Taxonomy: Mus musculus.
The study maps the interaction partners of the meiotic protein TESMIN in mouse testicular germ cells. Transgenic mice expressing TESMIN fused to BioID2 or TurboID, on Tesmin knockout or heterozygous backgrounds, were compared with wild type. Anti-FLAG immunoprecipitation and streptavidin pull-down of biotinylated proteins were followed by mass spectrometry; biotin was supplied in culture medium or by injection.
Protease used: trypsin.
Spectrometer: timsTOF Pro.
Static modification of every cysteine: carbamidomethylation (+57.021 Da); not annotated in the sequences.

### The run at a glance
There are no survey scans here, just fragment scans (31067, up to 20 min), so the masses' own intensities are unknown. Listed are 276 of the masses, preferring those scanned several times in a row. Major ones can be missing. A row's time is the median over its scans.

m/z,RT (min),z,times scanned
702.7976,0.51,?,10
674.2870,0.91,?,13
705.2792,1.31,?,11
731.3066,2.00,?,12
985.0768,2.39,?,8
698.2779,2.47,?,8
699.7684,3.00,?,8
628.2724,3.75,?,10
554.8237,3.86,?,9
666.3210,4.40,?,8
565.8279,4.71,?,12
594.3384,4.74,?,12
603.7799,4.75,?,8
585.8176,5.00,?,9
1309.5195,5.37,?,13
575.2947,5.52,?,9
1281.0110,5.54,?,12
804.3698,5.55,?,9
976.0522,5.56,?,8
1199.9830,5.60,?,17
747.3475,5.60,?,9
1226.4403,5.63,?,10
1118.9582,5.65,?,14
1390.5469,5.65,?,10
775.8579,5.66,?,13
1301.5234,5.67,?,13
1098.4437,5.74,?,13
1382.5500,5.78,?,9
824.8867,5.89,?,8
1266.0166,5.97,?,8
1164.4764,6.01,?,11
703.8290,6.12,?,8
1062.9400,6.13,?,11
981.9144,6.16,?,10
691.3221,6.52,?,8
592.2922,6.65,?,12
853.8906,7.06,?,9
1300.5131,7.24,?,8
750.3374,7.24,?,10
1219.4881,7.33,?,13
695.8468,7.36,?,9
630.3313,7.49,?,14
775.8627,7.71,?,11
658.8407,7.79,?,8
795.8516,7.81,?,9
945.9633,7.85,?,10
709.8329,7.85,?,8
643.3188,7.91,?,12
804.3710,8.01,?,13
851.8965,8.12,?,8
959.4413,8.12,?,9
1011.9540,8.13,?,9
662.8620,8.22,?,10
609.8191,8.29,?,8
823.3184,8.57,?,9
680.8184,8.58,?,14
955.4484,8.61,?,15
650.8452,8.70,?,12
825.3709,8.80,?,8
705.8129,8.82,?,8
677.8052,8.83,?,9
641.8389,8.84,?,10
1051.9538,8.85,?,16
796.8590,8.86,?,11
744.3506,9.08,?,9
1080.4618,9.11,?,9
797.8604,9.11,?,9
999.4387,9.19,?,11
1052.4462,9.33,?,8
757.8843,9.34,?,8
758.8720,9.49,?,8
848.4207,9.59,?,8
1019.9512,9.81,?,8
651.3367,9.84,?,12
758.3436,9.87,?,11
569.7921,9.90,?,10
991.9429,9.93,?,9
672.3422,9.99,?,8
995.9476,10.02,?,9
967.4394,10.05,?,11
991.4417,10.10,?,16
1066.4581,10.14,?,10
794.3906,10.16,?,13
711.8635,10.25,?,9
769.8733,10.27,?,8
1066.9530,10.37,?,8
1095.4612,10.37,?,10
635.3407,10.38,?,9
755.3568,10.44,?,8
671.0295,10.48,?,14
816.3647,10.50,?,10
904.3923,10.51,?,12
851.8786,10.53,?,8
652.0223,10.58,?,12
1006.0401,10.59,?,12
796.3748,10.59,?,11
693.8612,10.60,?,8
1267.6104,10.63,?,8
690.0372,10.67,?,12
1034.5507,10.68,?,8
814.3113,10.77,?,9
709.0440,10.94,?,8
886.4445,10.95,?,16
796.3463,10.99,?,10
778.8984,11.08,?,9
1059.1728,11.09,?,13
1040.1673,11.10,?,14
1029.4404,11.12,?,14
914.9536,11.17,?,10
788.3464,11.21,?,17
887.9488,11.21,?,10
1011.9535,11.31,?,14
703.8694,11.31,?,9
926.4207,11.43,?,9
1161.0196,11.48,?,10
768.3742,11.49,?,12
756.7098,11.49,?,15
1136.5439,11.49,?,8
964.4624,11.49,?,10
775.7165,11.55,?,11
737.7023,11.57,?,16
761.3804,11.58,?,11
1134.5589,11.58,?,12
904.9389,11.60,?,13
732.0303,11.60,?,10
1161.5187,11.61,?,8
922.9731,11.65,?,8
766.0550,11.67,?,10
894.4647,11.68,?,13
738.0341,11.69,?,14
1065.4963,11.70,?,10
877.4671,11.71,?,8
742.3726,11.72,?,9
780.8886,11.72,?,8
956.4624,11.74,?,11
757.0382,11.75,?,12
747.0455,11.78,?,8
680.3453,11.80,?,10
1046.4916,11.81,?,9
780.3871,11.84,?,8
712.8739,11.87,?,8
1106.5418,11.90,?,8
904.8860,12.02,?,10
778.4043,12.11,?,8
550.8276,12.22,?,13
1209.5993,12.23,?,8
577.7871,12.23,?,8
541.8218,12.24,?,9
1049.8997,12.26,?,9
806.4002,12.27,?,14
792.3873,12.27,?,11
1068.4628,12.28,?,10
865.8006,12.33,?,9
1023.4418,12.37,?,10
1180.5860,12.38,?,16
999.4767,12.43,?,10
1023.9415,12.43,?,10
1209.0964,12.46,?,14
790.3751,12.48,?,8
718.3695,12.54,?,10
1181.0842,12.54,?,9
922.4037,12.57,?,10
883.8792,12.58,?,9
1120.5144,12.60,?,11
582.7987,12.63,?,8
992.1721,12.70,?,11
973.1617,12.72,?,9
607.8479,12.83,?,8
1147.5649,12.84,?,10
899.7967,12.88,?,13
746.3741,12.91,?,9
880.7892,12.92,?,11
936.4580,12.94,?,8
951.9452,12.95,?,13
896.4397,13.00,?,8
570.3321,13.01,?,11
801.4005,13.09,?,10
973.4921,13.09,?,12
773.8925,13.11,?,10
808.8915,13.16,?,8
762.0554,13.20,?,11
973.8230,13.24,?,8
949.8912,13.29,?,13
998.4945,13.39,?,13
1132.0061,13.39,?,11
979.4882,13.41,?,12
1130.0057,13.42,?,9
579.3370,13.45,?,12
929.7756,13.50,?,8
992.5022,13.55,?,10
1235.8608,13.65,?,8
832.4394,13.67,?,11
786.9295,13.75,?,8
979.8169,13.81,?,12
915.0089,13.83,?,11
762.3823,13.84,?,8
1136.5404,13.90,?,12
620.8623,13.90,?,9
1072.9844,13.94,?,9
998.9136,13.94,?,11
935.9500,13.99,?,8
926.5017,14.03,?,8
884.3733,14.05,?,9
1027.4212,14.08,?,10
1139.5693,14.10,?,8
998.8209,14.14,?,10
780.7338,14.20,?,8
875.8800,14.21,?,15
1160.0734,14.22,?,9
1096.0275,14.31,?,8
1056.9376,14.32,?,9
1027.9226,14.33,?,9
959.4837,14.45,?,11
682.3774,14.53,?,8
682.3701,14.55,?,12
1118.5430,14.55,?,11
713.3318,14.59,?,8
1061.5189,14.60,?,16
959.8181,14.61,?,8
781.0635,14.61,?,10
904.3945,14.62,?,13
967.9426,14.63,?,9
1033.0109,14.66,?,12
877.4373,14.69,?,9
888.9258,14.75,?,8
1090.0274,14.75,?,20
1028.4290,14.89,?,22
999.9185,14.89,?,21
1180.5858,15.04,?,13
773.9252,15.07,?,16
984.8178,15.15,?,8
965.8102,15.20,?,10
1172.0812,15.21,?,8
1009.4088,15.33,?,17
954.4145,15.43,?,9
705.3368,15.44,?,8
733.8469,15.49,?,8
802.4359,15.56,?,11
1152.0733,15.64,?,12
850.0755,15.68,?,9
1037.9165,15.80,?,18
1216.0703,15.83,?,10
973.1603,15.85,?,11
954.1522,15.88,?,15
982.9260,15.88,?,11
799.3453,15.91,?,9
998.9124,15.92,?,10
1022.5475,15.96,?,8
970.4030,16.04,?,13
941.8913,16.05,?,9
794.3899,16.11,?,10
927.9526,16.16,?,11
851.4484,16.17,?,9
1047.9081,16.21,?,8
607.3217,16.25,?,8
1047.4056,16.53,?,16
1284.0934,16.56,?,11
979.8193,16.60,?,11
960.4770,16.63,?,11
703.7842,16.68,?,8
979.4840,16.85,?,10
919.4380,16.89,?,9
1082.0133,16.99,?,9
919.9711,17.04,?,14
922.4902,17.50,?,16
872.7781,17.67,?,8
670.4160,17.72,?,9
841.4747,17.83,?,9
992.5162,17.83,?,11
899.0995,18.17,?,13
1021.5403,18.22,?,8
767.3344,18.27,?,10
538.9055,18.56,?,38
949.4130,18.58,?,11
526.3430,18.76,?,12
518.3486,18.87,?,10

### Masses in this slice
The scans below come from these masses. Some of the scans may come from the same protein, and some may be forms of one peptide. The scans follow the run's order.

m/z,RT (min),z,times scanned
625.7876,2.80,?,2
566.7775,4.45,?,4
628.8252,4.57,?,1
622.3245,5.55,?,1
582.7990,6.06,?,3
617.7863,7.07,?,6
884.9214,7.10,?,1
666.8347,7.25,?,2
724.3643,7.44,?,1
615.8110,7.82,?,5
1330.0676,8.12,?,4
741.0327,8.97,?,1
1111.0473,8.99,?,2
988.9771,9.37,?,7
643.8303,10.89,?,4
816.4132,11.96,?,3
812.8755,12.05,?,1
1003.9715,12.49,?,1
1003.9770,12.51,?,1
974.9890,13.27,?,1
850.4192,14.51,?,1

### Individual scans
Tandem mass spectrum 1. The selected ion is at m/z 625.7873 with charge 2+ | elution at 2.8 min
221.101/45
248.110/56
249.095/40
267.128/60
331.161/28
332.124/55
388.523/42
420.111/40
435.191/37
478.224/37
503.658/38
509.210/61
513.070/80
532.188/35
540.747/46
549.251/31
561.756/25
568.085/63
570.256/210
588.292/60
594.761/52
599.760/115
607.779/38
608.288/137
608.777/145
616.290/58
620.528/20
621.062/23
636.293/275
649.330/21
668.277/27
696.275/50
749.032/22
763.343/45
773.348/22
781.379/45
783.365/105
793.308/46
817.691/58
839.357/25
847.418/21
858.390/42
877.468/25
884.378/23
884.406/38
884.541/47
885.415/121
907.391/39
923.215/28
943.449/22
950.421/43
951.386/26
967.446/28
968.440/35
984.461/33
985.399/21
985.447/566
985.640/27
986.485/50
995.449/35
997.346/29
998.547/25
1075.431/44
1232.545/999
Candidate: QHTTFSAESSR
ID confidence: 0.99
Source protein: Dedicator of cytokinesis protein 7 (Dock7, Q8R1A4)
Annotated peaks: 478.224 y4, 549.251 y5, 636.293 y6, 783.365 y7, 884.406 y8, 985.447 y9, 561.756 y10++, 773.348 b7, 967.446 y9-H2O, 968.440 y9-NH3, 248.110 b2-H2O, 249.095 b2-NH3, 884.378 b8-H2O

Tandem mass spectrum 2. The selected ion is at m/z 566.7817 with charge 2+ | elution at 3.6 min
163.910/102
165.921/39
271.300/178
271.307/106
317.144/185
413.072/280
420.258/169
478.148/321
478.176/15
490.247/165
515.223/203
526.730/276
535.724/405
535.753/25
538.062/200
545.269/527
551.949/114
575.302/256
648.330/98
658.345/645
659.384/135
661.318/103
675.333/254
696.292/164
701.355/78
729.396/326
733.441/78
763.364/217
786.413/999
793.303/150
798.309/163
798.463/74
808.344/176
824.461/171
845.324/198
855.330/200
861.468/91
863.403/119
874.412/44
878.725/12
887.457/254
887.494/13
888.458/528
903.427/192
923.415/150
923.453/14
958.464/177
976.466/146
Candidate: TGSTGALGPSER
ID confidence: 0.90
Source protein: Protein phosphatase 1 regulatory subunit 12C (Ppp1r12c, Q3UMT1)
Annotated peaks: 545.269 y5, 658.345 y6, 729.396 y7, 786.413 y8, 887.457 y9, 958.464 b11, 317.144 internal STGA

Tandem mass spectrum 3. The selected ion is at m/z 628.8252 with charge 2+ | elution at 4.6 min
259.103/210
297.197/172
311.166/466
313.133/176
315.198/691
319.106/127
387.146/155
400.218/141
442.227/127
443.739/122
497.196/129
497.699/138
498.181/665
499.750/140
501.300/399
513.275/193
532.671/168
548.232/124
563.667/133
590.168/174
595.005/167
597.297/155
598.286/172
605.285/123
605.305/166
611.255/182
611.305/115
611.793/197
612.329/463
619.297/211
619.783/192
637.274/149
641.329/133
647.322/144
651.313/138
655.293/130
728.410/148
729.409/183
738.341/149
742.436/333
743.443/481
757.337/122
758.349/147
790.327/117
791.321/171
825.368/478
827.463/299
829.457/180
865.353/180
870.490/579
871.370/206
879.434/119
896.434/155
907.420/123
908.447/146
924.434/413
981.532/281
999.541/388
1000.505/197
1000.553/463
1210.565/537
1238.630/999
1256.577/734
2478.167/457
Candidate: QEEQLQSVPAK
ID confidence: 0.99
Source protein: Acrosomal protein KIAA1210 (Kiaa1210, E9Q0C6)
Annotated peaks: 315.198 y3, 501.300 y5, 742.436 y7, 870.490 y8, 999.541 y9, 387.146 b3, 612.329 y6-NH3, 981.532 y9-H2O, 497.196 b4-H2O, 498.181 b4-NH3, 611.255 b5-NH3, 738.341 b6-H2O, 825.368 b7-H2O, 924.434 b8-H2O, 1000.553 y9 isotope

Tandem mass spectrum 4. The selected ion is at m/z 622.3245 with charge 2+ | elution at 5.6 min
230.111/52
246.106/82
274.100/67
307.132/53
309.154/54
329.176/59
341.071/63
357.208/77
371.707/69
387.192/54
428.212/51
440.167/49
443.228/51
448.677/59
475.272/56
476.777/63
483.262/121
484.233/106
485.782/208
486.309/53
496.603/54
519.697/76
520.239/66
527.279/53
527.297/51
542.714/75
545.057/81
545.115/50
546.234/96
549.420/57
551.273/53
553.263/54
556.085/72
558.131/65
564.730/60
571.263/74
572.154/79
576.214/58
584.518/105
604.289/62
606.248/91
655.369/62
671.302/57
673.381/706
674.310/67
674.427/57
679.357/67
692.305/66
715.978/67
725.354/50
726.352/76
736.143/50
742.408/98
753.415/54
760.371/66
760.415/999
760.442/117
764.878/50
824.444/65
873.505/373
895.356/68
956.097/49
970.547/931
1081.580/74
Candidate: SGEPLSPTQTVK
ID confidence: 0.90
Source protein: Acrosomal protein KIAA1210 (Kiaa1210, E9Q0C6)
Annotated peaks: 673.381 y6, 760.415 y7, 873.505 y8, 970.547 y9, 485.782 y9++, 274.100 b3, 484.233 b5, 571.263 b6, 655.369 y6-H2O, 742.408 y7-H2O, 371.707 y7-H2O++, 476.777 y9-H2O++, 1081.580 y10-H2O, 553.263 b6-H2O, 246.106 a3, 230.111 internal TQ, 329.176 internal QTV, 428.212 internal PTQT, 527.279 internal PTQTV

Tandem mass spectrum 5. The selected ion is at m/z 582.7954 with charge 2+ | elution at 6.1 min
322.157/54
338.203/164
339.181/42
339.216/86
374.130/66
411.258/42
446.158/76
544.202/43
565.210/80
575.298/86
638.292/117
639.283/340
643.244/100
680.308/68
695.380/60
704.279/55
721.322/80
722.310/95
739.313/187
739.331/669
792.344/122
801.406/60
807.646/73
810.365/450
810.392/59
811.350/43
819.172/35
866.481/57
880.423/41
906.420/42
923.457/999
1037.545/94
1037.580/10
Candidate: QILATGENYR
ID confidence: 0.90
Source protein: Baculoviral IAP repeat-containing protein 2 (Birc2, Q62210) (or a close relative)
Annotated peaks: 638.292 y5, 739.331 y6, 810.365 y7, 923.457 y8, 721.322 y6-H2O, 722.310 y6-NH3, 906.420 y8-NH3, 338.203 b3-NH3, 695.380 b7-H2O, 810.392 b8-NH3

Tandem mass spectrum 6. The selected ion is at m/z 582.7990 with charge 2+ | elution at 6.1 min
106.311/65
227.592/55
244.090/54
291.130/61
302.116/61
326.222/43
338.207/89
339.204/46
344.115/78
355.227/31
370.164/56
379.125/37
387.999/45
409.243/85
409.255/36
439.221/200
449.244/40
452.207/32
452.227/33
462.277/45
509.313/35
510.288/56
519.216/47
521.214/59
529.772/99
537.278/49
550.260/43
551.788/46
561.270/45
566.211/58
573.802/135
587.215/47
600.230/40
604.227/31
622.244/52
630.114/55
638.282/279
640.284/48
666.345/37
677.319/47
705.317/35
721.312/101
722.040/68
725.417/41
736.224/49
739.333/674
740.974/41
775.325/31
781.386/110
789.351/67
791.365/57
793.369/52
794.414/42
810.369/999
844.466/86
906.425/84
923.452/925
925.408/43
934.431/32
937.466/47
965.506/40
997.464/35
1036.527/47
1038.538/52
Same precursor as scan 5 and at about the same time. Shared peaks include scan 5's y5, y6, y7 and y8.
Candidate: QILATGENYR
ID confidence: 0.99
Source protein: Baculoviral IAP repeat-containing protein 2 (Birc2, Q62210) (or a close relative)
Annotated peaks: 452.227 y3, 638.282 y5, 739.333 y6, 370.164 y6++, 810.369 y7, 923.452 y8, 1036.527 y9, 355.227 b3, 721.312 y6-H2O, 906.425 y8-NH3, 338.207 b3-NH3, 409.243 b4-NH3, 509.313 b5-H2O, 510.288 b5-NH3, 573.802 parent-H2O++, 244.090 internal EN

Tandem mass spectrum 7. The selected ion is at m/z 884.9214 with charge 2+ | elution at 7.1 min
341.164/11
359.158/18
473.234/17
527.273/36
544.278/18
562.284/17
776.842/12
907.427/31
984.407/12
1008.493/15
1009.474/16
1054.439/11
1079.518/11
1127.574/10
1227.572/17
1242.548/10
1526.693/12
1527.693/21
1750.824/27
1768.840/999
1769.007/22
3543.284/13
Candidate: TQELAFATHQDPADPK
ID confidence: 0.90
Source protein: Dedicator of cytokinesis protein 7 (Dock7, Q8R1A4)
Annotated peaks: 527.273 y5, 907.427 y8, 1008.493 y9, 1079.518 y10, 359.158 b3, 1127.574 b10

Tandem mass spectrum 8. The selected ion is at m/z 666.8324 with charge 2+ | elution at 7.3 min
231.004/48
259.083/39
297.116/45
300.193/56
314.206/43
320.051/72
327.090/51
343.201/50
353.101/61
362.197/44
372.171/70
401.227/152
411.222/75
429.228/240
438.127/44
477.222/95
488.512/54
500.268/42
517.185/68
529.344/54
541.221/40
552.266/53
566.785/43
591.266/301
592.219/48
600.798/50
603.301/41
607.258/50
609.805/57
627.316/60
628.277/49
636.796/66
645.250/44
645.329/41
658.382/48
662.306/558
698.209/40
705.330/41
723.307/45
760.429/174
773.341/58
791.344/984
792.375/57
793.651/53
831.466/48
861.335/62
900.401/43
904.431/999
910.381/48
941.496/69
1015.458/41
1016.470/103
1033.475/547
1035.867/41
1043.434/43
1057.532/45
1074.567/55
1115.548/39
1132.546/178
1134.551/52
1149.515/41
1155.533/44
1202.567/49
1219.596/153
Candidate: LSVELEANDSQK
ID confidence: 0.99
Source protein: Protein EFR3 homolog A (Efr3a, Q8BG67)
Annotated peaks: 362.197 y3, 477.222 y4, 591.266 y5, 662.306 y6, 791.344 y7, 904.431 y8, 1033.475 y9, 1132.546 y10, 566.785 y10++, 1219.596 y11, 300.193 b3, 429.228 b4, 773.341 y7-H2O, 1015.458 y9-H2O, 1016.470 y9-NH3, 1202.567 y11-NH3, 411.222 b4-H2O, 372.171 internal ELE

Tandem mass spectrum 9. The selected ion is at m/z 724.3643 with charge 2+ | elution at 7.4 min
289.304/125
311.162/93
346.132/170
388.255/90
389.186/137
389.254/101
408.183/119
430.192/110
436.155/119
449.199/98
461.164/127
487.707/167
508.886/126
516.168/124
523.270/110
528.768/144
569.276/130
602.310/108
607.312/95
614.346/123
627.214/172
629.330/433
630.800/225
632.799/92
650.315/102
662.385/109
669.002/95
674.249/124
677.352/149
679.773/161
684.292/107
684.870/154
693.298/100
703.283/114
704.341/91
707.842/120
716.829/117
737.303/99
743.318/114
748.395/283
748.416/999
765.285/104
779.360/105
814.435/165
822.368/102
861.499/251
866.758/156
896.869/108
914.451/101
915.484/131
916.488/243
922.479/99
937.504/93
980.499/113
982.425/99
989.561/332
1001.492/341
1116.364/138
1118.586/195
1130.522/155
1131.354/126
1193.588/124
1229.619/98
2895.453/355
Candidate: AEEEQLSSSVGLAK
ID confidence: 0.90
Source protein: Rho GTPase-activating protein 29 (Arhgap29, Q8CGF1)
Annotated peaks: 388.255 y4, 748.416 y8, 861.499 y9, 989.561 y10, 1118.586 y11, 1229.619 y12-H2O

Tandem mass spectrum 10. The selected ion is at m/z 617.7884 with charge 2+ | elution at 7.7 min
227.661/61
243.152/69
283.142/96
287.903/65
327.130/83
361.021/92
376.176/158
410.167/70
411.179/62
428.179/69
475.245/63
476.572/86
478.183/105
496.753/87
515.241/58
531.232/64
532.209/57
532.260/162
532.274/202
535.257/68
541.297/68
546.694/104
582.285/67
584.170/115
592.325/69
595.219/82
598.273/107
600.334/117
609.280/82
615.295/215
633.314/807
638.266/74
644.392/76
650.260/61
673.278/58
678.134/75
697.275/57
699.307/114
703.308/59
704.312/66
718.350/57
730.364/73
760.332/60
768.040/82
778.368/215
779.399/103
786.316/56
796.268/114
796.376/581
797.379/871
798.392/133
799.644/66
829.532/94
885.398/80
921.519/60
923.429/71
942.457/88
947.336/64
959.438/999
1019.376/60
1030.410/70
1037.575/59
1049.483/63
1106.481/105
Candidate: AGFYYTGVNDK
ID confidence: 0.99
Source protein: Baculoviral IAP repeat-containing protein 2 (Birc2, Q62210)
Annotated peaks: 376.176 y3, 475.245 y4, 532.274 y5, 633.314 y6, 796.376 y7, 959.438 y8, 703.308 b6, 760.332 b7, 515.241 y5-NH3, 615.295 y6-H2O, 778.368 y7-H2O, 609.280 parent-NH3++, 410.167 internal YYT-H2O, 428.179 internal YYT

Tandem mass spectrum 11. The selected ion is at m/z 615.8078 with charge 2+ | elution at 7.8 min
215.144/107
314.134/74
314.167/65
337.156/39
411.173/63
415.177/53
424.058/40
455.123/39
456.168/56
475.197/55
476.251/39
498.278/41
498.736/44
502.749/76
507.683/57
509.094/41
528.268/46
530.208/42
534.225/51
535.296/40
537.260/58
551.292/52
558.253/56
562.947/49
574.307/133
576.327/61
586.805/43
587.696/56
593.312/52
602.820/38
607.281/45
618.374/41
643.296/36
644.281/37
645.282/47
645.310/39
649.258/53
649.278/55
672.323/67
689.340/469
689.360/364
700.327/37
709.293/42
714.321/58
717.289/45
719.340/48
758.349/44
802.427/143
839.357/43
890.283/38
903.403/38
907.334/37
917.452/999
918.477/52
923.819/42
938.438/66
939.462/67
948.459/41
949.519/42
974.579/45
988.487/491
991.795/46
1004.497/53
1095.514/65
Candidate: ELADIDVEAQK
ID confidence: 0.98
Source protein: Acrosomal protein KIAA1210 (Kiaa1210, E9Q0C6)
Annotated peaks: 574.307 y5, 689.340 y6, 802.427 y7, 917.452 y8, 988.487 y9, 551.292 y10++, 314.167 b3, 672.323 y6-NH3, 938.438 b9-H2O, 415.177 internal ADID

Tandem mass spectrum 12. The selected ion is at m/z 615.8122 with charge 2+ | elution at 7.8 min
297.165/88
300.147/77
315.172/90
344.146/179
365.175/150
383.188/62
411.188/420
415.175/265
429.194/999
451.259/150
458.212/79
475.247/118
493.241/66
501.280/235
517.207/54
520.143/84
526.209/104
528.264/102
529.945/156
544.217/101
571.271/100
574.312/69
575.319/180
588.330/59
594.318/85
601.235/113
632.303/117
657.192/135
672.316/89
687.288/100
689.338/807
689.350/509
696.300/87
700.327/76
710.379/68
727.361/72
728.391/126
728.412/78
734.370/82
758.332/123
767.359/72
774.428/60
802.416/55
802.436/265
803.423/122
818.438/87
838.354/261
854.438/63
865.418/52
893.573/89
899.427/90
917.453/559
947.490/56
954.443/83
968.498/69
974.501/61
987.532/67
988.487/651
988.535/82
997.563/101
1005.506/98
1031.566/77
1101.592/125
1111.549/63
Same precursor as scan 11 and at about the same time. Recurring here: that scan's y5, y6, y7, y8 and y9.
Candidate: ELADIDVEAQK
ID confidence: 0.99
Source protein: Acrosomal protein KIAA1210 (Kiaa1210, E9Q0C6)
Annotated peaks: 475.247 y4, 574.312 y5, 689.350 y6, 802.436 y7, 917.453 y8, 988.487 y9, 1101.592 y10, 429.194 b4, 672.316 y6-NH3, 899.427 y8-H2O, 411.188 b4-H2O, 344.146 internal DID

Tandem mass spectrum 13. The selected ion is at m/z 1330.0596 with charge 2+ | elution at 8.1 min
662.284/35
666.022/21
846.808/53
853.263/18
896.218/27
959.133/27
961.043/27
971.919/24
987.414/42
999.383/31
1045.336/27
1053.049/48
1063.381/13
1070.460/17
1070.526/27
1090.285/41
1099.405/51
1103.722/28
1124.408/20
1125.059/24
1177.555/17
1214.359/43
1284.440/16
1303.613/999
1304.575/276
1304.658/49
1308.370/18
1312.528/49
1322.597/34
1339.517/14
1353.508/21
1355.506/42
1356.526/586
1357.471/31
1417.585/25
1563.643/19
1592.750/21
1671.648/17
Candidate: AEELESFCEGGM[+15.9949]LDSDTLNPDWK
ID confidence: 0.60
Source protein: SR-related and CTD-associated factor 4 (Scaf4, Q7TSH6), if the peptide is right
Annotated peaks: 1303.613 y11, 1356.526 b12, 1671.648 b15

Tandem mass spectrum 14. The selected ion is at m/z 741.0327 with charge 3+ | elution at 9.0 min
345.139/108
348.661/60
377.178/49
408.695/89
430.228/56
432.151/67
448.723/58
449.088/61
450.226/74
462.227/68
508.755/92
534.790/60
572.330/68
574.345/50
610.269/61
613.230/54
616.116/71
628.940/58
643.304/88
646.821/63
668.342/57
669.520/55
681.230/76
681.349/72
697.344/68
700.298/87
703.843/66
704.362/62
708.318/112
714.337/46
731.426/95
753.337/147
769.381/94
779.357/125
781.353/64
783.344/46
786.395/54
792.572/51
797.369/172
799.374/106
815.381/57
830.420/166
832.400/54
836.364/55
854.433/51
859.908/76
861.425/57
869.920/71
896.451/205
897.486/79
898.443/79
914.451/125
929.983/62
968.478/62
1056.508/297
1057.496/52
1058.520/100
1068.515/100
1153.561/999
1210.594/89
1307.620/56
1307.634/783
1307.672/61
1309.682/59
Candidate: EGSALGQATVPGPPEEEQPVTK
ID confidence: 0.90
Source protein: Transmembrane protease serine 12 (Tmprss12, Q3V0Q7)
Annotated peaks: 572.330 y5, 830.420 y7, 1056.508 y9, 1153.561 y10, 1210.594 y11, 1307.634 y12, 703.843 y13++, 345.139 b4, 643.304 b7, 714.337 b8, 815.381 b9, 914.451 b10, 1068.515 b12, 929.983 y18-H2O++, 797.369 b9-H2O, 896.451 b10-H2O

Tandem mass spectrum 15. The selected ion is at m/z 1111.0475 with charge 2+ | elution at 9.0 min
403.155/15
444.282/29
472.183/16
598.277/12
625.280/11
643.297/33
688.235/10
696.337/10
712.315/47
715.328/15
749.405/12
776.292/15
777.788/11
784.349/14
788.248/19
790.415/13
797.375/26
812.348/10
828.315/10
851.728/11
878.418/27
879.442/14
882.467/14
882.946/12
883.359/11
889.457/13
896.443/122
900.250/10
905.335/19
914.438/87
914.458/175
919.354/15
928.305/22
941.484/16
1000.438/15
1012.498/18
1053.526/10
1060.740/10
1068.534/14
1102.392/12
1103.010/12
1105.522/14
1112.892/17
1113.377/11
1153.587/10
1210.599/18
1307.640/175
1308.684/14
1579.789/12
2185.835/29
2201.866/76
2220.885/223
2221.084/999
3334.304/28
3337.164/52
Same neutral mass as scan 14, in a different charge state and at about the same time. The peaks in common include that scan's b7, b10, b12, y11 and y12.
Candidate: EGSALGQATVPGPPEEEQPVTK
ID confidence: 0.60
Source protein: Transmembrane protease serine 12 (Tmprss12, Q3V0Q7), if the peptide is right
Annotated peaks: 444.282 y4, 1153.587 y10, 1210.599 y11, 1307.640 y12, 643.297 b7, 914.458 b10, 1068.534 b12, 696.337 b8-H2O, 797.375 b9-H2O, 896.443 b10-H2O

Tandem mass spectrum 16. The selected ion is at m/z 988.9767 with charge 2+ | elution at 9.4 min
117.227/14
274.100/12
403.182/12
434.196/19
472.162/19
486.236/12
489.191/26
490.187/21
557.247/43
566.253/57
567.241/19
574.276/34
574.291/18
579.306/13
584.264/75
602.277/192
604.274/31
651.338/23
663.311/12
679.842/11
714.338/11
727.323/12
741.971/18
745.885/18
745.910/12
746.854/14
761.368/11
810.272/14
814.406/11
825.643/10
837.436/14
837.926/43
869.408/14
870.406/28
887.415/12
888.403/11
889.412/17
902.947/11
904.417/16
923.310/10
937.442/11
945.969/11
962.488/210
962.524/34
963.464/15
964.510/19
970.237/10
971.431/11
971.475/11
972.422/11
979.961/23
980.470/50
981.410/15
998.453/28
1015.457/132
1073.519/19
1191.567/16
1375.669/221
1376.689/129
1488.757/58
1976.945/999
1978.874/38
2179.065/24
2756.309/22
Candidate: SSEGQLPSTQPSQAFDVAK
ID confidence: 0.90
Source protein: Acrosomal protein KIAA1210 (Kiaa1210, E9Q0C6)
Annotated peaks: 579.306 y5, 962.488 y9, 1375.669 y13, 1488.757 y14, 837.436 y16++, 489.191 b5, 602.277 b6, 887.415 b9, 1015.457 b10, 761.368 y7-NH3, 1073.519 y10-NH3, 679.842 y13-NH3++, 472.162 b5-NH3, 584.264 b6-H2O, 869.408 b9-H2O, 998.453 b10-NH3, 574.276 a6, 979.961 parent-H2O++, 980.470 parent-NH3++, 1976.945 parent, 274.100 internal SEG

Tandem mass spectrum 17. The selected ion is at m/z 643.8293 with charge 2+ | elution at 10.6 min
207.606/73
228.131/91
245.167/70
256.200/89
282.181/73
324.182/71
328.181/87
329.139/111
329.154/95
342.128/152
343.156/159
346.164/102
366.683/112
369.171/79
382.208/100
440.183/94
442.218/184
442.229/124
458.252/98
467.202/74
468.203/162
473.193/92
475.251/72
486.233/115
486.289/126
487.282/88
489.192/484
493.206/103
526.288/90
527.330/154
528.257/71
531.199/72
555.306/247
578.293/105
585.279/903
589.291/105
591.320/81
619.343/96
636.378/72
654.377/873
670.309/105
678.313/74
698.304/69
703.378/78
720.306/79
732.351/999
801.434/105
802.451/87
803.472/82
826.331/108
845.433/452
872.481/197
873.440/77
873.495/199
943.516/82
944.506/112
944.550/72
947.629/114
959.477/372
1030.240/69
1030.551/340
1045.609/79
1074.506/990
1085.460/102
Candidate: LVDNIFPEDPK
ID confidence: 0.99
Source protein: Protein EFR3 homolog A (Efr3a, Q8BG67)
Annotated peaks: 585.279 y5, 732.351 y6, 366.683 y6++, 845.433 y7, 959.477 y8, 1074.506 y9, 328.181 b3, 442.229 b4, 555.306 b5, 578.293 y10-H2O++, 342.128 internal PED, 343.156 internal DNI, 489.192 internal FPED

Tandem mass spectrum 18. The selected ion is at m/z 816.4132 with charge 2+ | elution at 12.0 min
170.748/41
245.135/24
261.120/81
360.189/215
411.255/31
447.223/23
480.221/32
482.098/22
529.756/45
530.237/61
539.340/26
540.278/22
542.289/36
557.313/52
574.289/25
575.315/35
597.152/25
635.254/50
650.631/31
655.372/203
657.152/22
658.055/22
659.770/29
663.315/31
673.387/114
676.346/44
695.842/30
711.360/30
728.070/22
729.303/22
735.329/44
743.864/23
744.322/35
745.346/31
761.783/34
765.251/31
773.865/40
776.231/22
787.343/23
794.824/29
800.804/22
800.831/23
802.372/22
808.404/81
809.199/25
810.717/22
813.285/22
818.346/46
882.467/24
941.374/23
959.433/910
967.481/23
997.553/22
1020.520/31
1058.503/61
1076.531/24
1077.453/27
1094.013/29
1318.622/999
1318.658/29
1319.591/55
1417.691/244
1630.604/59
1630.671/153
Candidate: LTVPYVPQVTDEDR
ID confidence: 0.90
Source protein: Protein EFR3 homolog A (Efr3a, Q8BG67)
Annotated peaks: 635.254 y5, 959.433 y8, 480.221 y8++, 1058.503 y9, 529.756 y9++, 1318.622 y11, 1417.691 y12, 411.255 b4, 673.387 b6, 997.553 b9, 655.372 b6-H2O, 261.120 internal PY, 360.189 internal VPY

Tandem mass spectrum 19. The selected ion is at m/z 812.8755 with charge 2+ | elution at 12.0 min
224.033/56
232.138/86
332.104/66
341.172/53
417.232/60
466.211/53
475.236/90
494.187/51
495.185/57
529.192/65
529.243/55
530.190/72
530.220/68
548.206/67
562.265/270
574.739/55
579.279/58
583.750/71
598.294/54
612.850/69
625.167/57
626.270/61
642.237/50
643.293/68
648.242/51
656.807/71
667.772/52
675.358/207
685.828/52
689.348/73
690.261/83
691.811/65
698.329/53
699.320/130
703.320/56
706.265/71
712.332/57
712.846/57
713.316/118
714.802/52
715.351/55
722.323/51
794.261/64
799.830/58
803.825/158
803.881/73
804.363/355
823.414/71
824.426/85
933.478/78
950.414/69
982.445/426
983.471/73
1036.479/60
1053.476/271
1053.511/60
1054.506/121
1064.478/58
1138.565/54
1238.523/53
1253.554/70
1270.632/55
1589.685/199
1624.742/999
Candidate: LDQNTACFISGWGR
ID confidence: 0.90
Source protein: Transmembrane protease serine 12 (Tmprss12, Q3V0Q7)
Annotated peaks: 232.138 y2, 475.236 y4, 562.265 y5, 675.358 y6, 982.445 y8, 1053.511 y9, 643.293 b6, 950.414 b8, 1036.479 y9-NH3, 626.270 b6-NH3, 803.881 parent-H2O++, 804.363 parent-NH3++, 1624.742 parent

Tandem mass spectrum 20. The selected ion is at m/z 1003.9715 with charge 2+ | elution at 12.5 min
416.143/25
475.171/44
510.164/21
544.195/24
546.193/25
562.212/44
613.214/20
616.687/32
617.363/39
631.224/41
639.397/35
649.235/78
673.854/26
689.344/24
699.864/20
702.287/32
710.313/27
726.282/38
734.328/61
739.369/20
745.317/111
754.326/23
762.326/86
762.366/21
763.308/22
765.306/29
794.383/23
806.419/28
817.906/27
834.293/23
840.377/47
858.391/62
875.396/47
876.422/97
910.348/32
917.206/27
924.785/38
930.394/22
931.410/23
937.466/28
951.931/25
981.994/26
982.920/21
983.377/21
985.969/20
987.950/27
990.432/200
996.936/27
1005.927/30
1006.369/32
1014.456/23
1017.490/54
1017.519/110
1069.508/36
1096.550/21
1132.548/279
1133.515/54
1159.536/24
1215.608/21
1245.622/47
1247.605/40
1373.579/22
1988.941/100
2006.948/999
Candidate: EEVTGM[+15.9949]VLQELTEEDLR
ID confidence: 0.60
Source protein: Sterile alpha motif domain-containing protein 9-like (Samd9l, Q69Z37), if the peptide is right
Annotated peaks: 762.366 y6, 1132.548 y9, 762.326 b7, 1245.622 b11, 2006.948 parent

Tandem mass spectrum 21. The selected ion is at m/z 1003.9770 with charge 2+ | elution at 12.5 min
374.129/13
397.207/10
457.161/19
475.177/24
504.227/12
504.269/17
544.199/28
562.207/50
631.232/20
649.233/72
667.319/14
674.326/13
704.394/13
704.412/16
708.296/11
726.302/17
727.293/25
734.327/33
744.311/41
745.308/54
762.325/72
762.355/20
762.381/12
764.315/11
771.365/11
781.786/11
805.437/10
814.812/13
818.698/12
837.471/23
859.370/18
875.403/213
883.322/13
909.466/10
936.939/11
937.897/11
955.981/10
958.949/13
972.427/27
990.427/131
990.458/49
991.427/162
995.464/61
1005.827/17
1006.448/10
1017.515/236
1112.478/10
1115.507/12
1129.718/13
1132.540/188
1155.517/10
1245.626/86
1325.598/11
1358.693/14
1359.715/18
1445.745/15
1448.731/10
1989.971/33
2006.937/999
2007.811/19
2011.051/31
Candidate: EEVTGM[+15.9949]VLQELTEEDLR
ID confidence: 0.90
Source protein: Sterile alpha motif domain-containing protein 9-like (Samd9l, Q69Z37)
Annotated peaks: 762.355 y6, 762.325 b7, 875.403 b8, 1132.540 b10, 1245.626 b11, 744.311 b7-H2O, 1115.507 b10-NH3, 734.327 a7, 995.464 parent-NH3++, 2006.937 parent

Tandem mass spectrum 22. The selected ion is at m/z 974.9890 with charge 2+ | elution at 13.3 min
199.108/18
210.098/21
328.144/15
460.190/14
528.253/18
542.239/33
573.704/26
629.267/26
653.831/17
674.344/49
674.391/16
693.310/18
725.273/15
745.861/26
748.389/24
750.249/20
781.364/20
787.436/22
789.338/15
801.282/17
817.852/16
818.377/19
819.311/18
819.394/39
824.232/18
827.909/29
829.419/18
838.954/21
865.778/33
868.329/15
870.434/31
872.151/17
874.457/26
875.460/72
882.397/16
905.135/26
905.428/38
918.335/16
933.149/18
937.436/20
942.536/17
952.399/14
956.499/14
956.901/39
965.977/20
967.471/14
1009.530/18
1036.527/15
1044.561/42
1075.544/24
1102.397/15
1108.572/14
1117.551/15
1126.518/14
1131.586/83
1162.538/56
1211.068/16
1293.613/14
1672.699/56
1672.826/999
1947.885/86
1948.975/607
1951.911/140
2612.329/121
Candidate: YIPTEDVSGLSLEEQLR
ID confidence: 0.90
Source protein: Baculoviral IAP repeat-containing protein 2 (Birc2, Q62210)
Annotated peaks: 674.344 y5, 787.436 y6, 874.457 y7, 1044.561 y9, 1131.586 y10, 1672.826 y15, 818.377 b7, 905.428 b8, 1075.544 b10, 1162.538 b11, 827.909 y15-H2O++, 965.977 parent-H2O++, 1948.975 parent, 542.239 internal PTEDV

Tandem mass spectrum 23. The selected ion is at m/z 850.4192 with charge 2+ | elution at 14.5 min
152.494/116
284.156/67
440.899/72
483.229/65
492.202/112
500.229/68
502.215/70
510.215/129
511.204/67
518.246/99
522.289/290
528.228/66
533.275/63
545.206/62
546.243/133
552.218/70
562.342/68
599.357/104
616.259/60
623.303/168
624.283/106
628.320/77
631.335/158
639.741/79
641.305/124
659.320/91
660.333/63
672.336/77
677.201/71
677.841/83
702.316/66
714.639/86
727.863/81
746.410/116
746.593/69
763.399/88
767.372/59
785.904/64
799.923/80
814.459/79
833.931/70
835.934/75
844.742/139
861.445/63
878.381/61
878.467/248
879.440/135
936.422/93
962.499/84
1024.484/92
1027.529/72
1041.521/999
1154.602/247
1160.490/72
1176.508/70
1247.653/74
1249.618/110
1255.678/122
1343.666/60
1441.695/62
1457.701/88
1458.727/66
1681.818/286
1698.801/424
Candidate: EIDSTLYENLFVEK
ID confidence: 0.99
Source protein: Baculoviral IAP repeat-containing protein 2 (Birc2, Q62210)
Annotated peaks: 522.289 y4, 878.467 y7, 1041.521 y8, 1154.602 y9, 1255.678 y10, 628.320 y10++, 1457.701 y12, 785.904 y13++, 546.243 b5, 659.320 b6, 861.445 y7-NH3, 1024.484 y8-NH3, 528.228 b5-H2O, 641.305 b6-H2O, 518.246 a5

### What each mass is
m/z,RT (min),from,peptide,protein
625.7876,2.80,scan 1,QHTTFSAESSR,Dock7
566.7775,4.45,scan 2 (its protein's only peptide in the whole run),TGSTGALGPSER,Ppp1r12c (rests on one peptide)
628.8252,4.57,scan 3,QEEQLQSVPAK,Kiaa1210
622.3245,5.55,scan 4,SGEPLSPTQTVK,Kiaa1210
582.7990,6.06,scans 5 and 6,QILATGENYR,Birc2 (or a close relative)
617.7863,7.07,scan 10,AGFYYTGVNDK,Birc2
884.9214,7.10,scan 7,TQELAFATHQDPADPK,Dock7
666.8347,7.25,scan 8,LSVELEANDSQK,Efr3a
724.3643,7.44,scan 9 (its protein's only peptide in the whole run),AEEEQLSSSVGLAK,Arhgap29 (rests on one peptide)
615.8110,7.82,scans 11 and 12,ELADIDVEAQK,Kiaa1210
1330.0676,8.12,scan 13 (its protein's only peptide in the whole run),AEELESFCEGGM[+15.9949]LDSDTLNPDWK (uncertain),"Scaf4, if the peptide is right (rests on one peptide)"
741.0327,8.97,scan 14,EGSALGQATVPGPPEEEQPVTK,Tmprss12
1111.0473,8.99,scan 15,EGSALGQATVPGPPEEEQPVTK (uncertain),"Tmprss12, if the peptide is right"
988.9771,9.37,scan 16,SSEGQLPSTQPSQAFDVAK,Kiaa1210
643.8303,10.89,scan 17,LVDNIFPEDPK,Efr3a
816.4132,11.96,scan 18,LTVPYVPQVTDEDR,Efr3a
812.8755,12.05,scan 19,LDQNTACFISGWGR,Tmprss12
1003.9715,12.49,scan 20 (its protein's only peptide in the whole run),EEVTGM[+15.9949]VLQELTEEDLR (uncertain),"Samd9l, if the peptide is right (rests on one peptide)"
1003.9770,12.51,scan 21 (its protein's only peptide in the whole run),EEVTGM[+15.9949]VLQELTEEDLR,Samd9l (rests on one peptide)
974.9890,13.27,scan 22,YIPTEDVSGLSLEEQLR,Birc2
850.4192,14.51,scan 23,EIDSTLYENLFVEK,Birc2

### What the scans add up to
- Scans 1 and 7: 2 peptides of Dedicator of cytokinesis protein 7 (Dock7, Q8R1A4). These scans cover residues 1315-1325 and 1994-2009 of its 2130 residues.
- Scans 3, 4, 11, 12 and 16: 4 peptides of Acrosomal protein KIAA1210 (Kiaa1210, E9Q0C6). These scans cover residues 220-230, 364-374, 740-751 and 1355-1373 of its 1637 residues.
- Scans 5, 6, 10, 22 and 23: 4 peptides of Baculoviral IAP repeat-containing protein 2 (Birc2, Q62210). These scans cover residues 70-80, 410-419, 524-537 and 541-557 of its 612 residues. 1 of the peptides could also come from a close relative.
- Scans 8, 17 and 18: 3 peptides of Protein EFR3 homolog A (Efr3a, Q8BG67). These scans cover residues 19-29, 347-358 and 677-690 of its 819 residues.
- Scans 14 and 19: 2 peptides of Transmembrane protease serine 12 (Tmprss12, Q3V0Q7). These scans cover residues 29-50 and 188-201 of its 336 residues. Scan 15 may belong here too.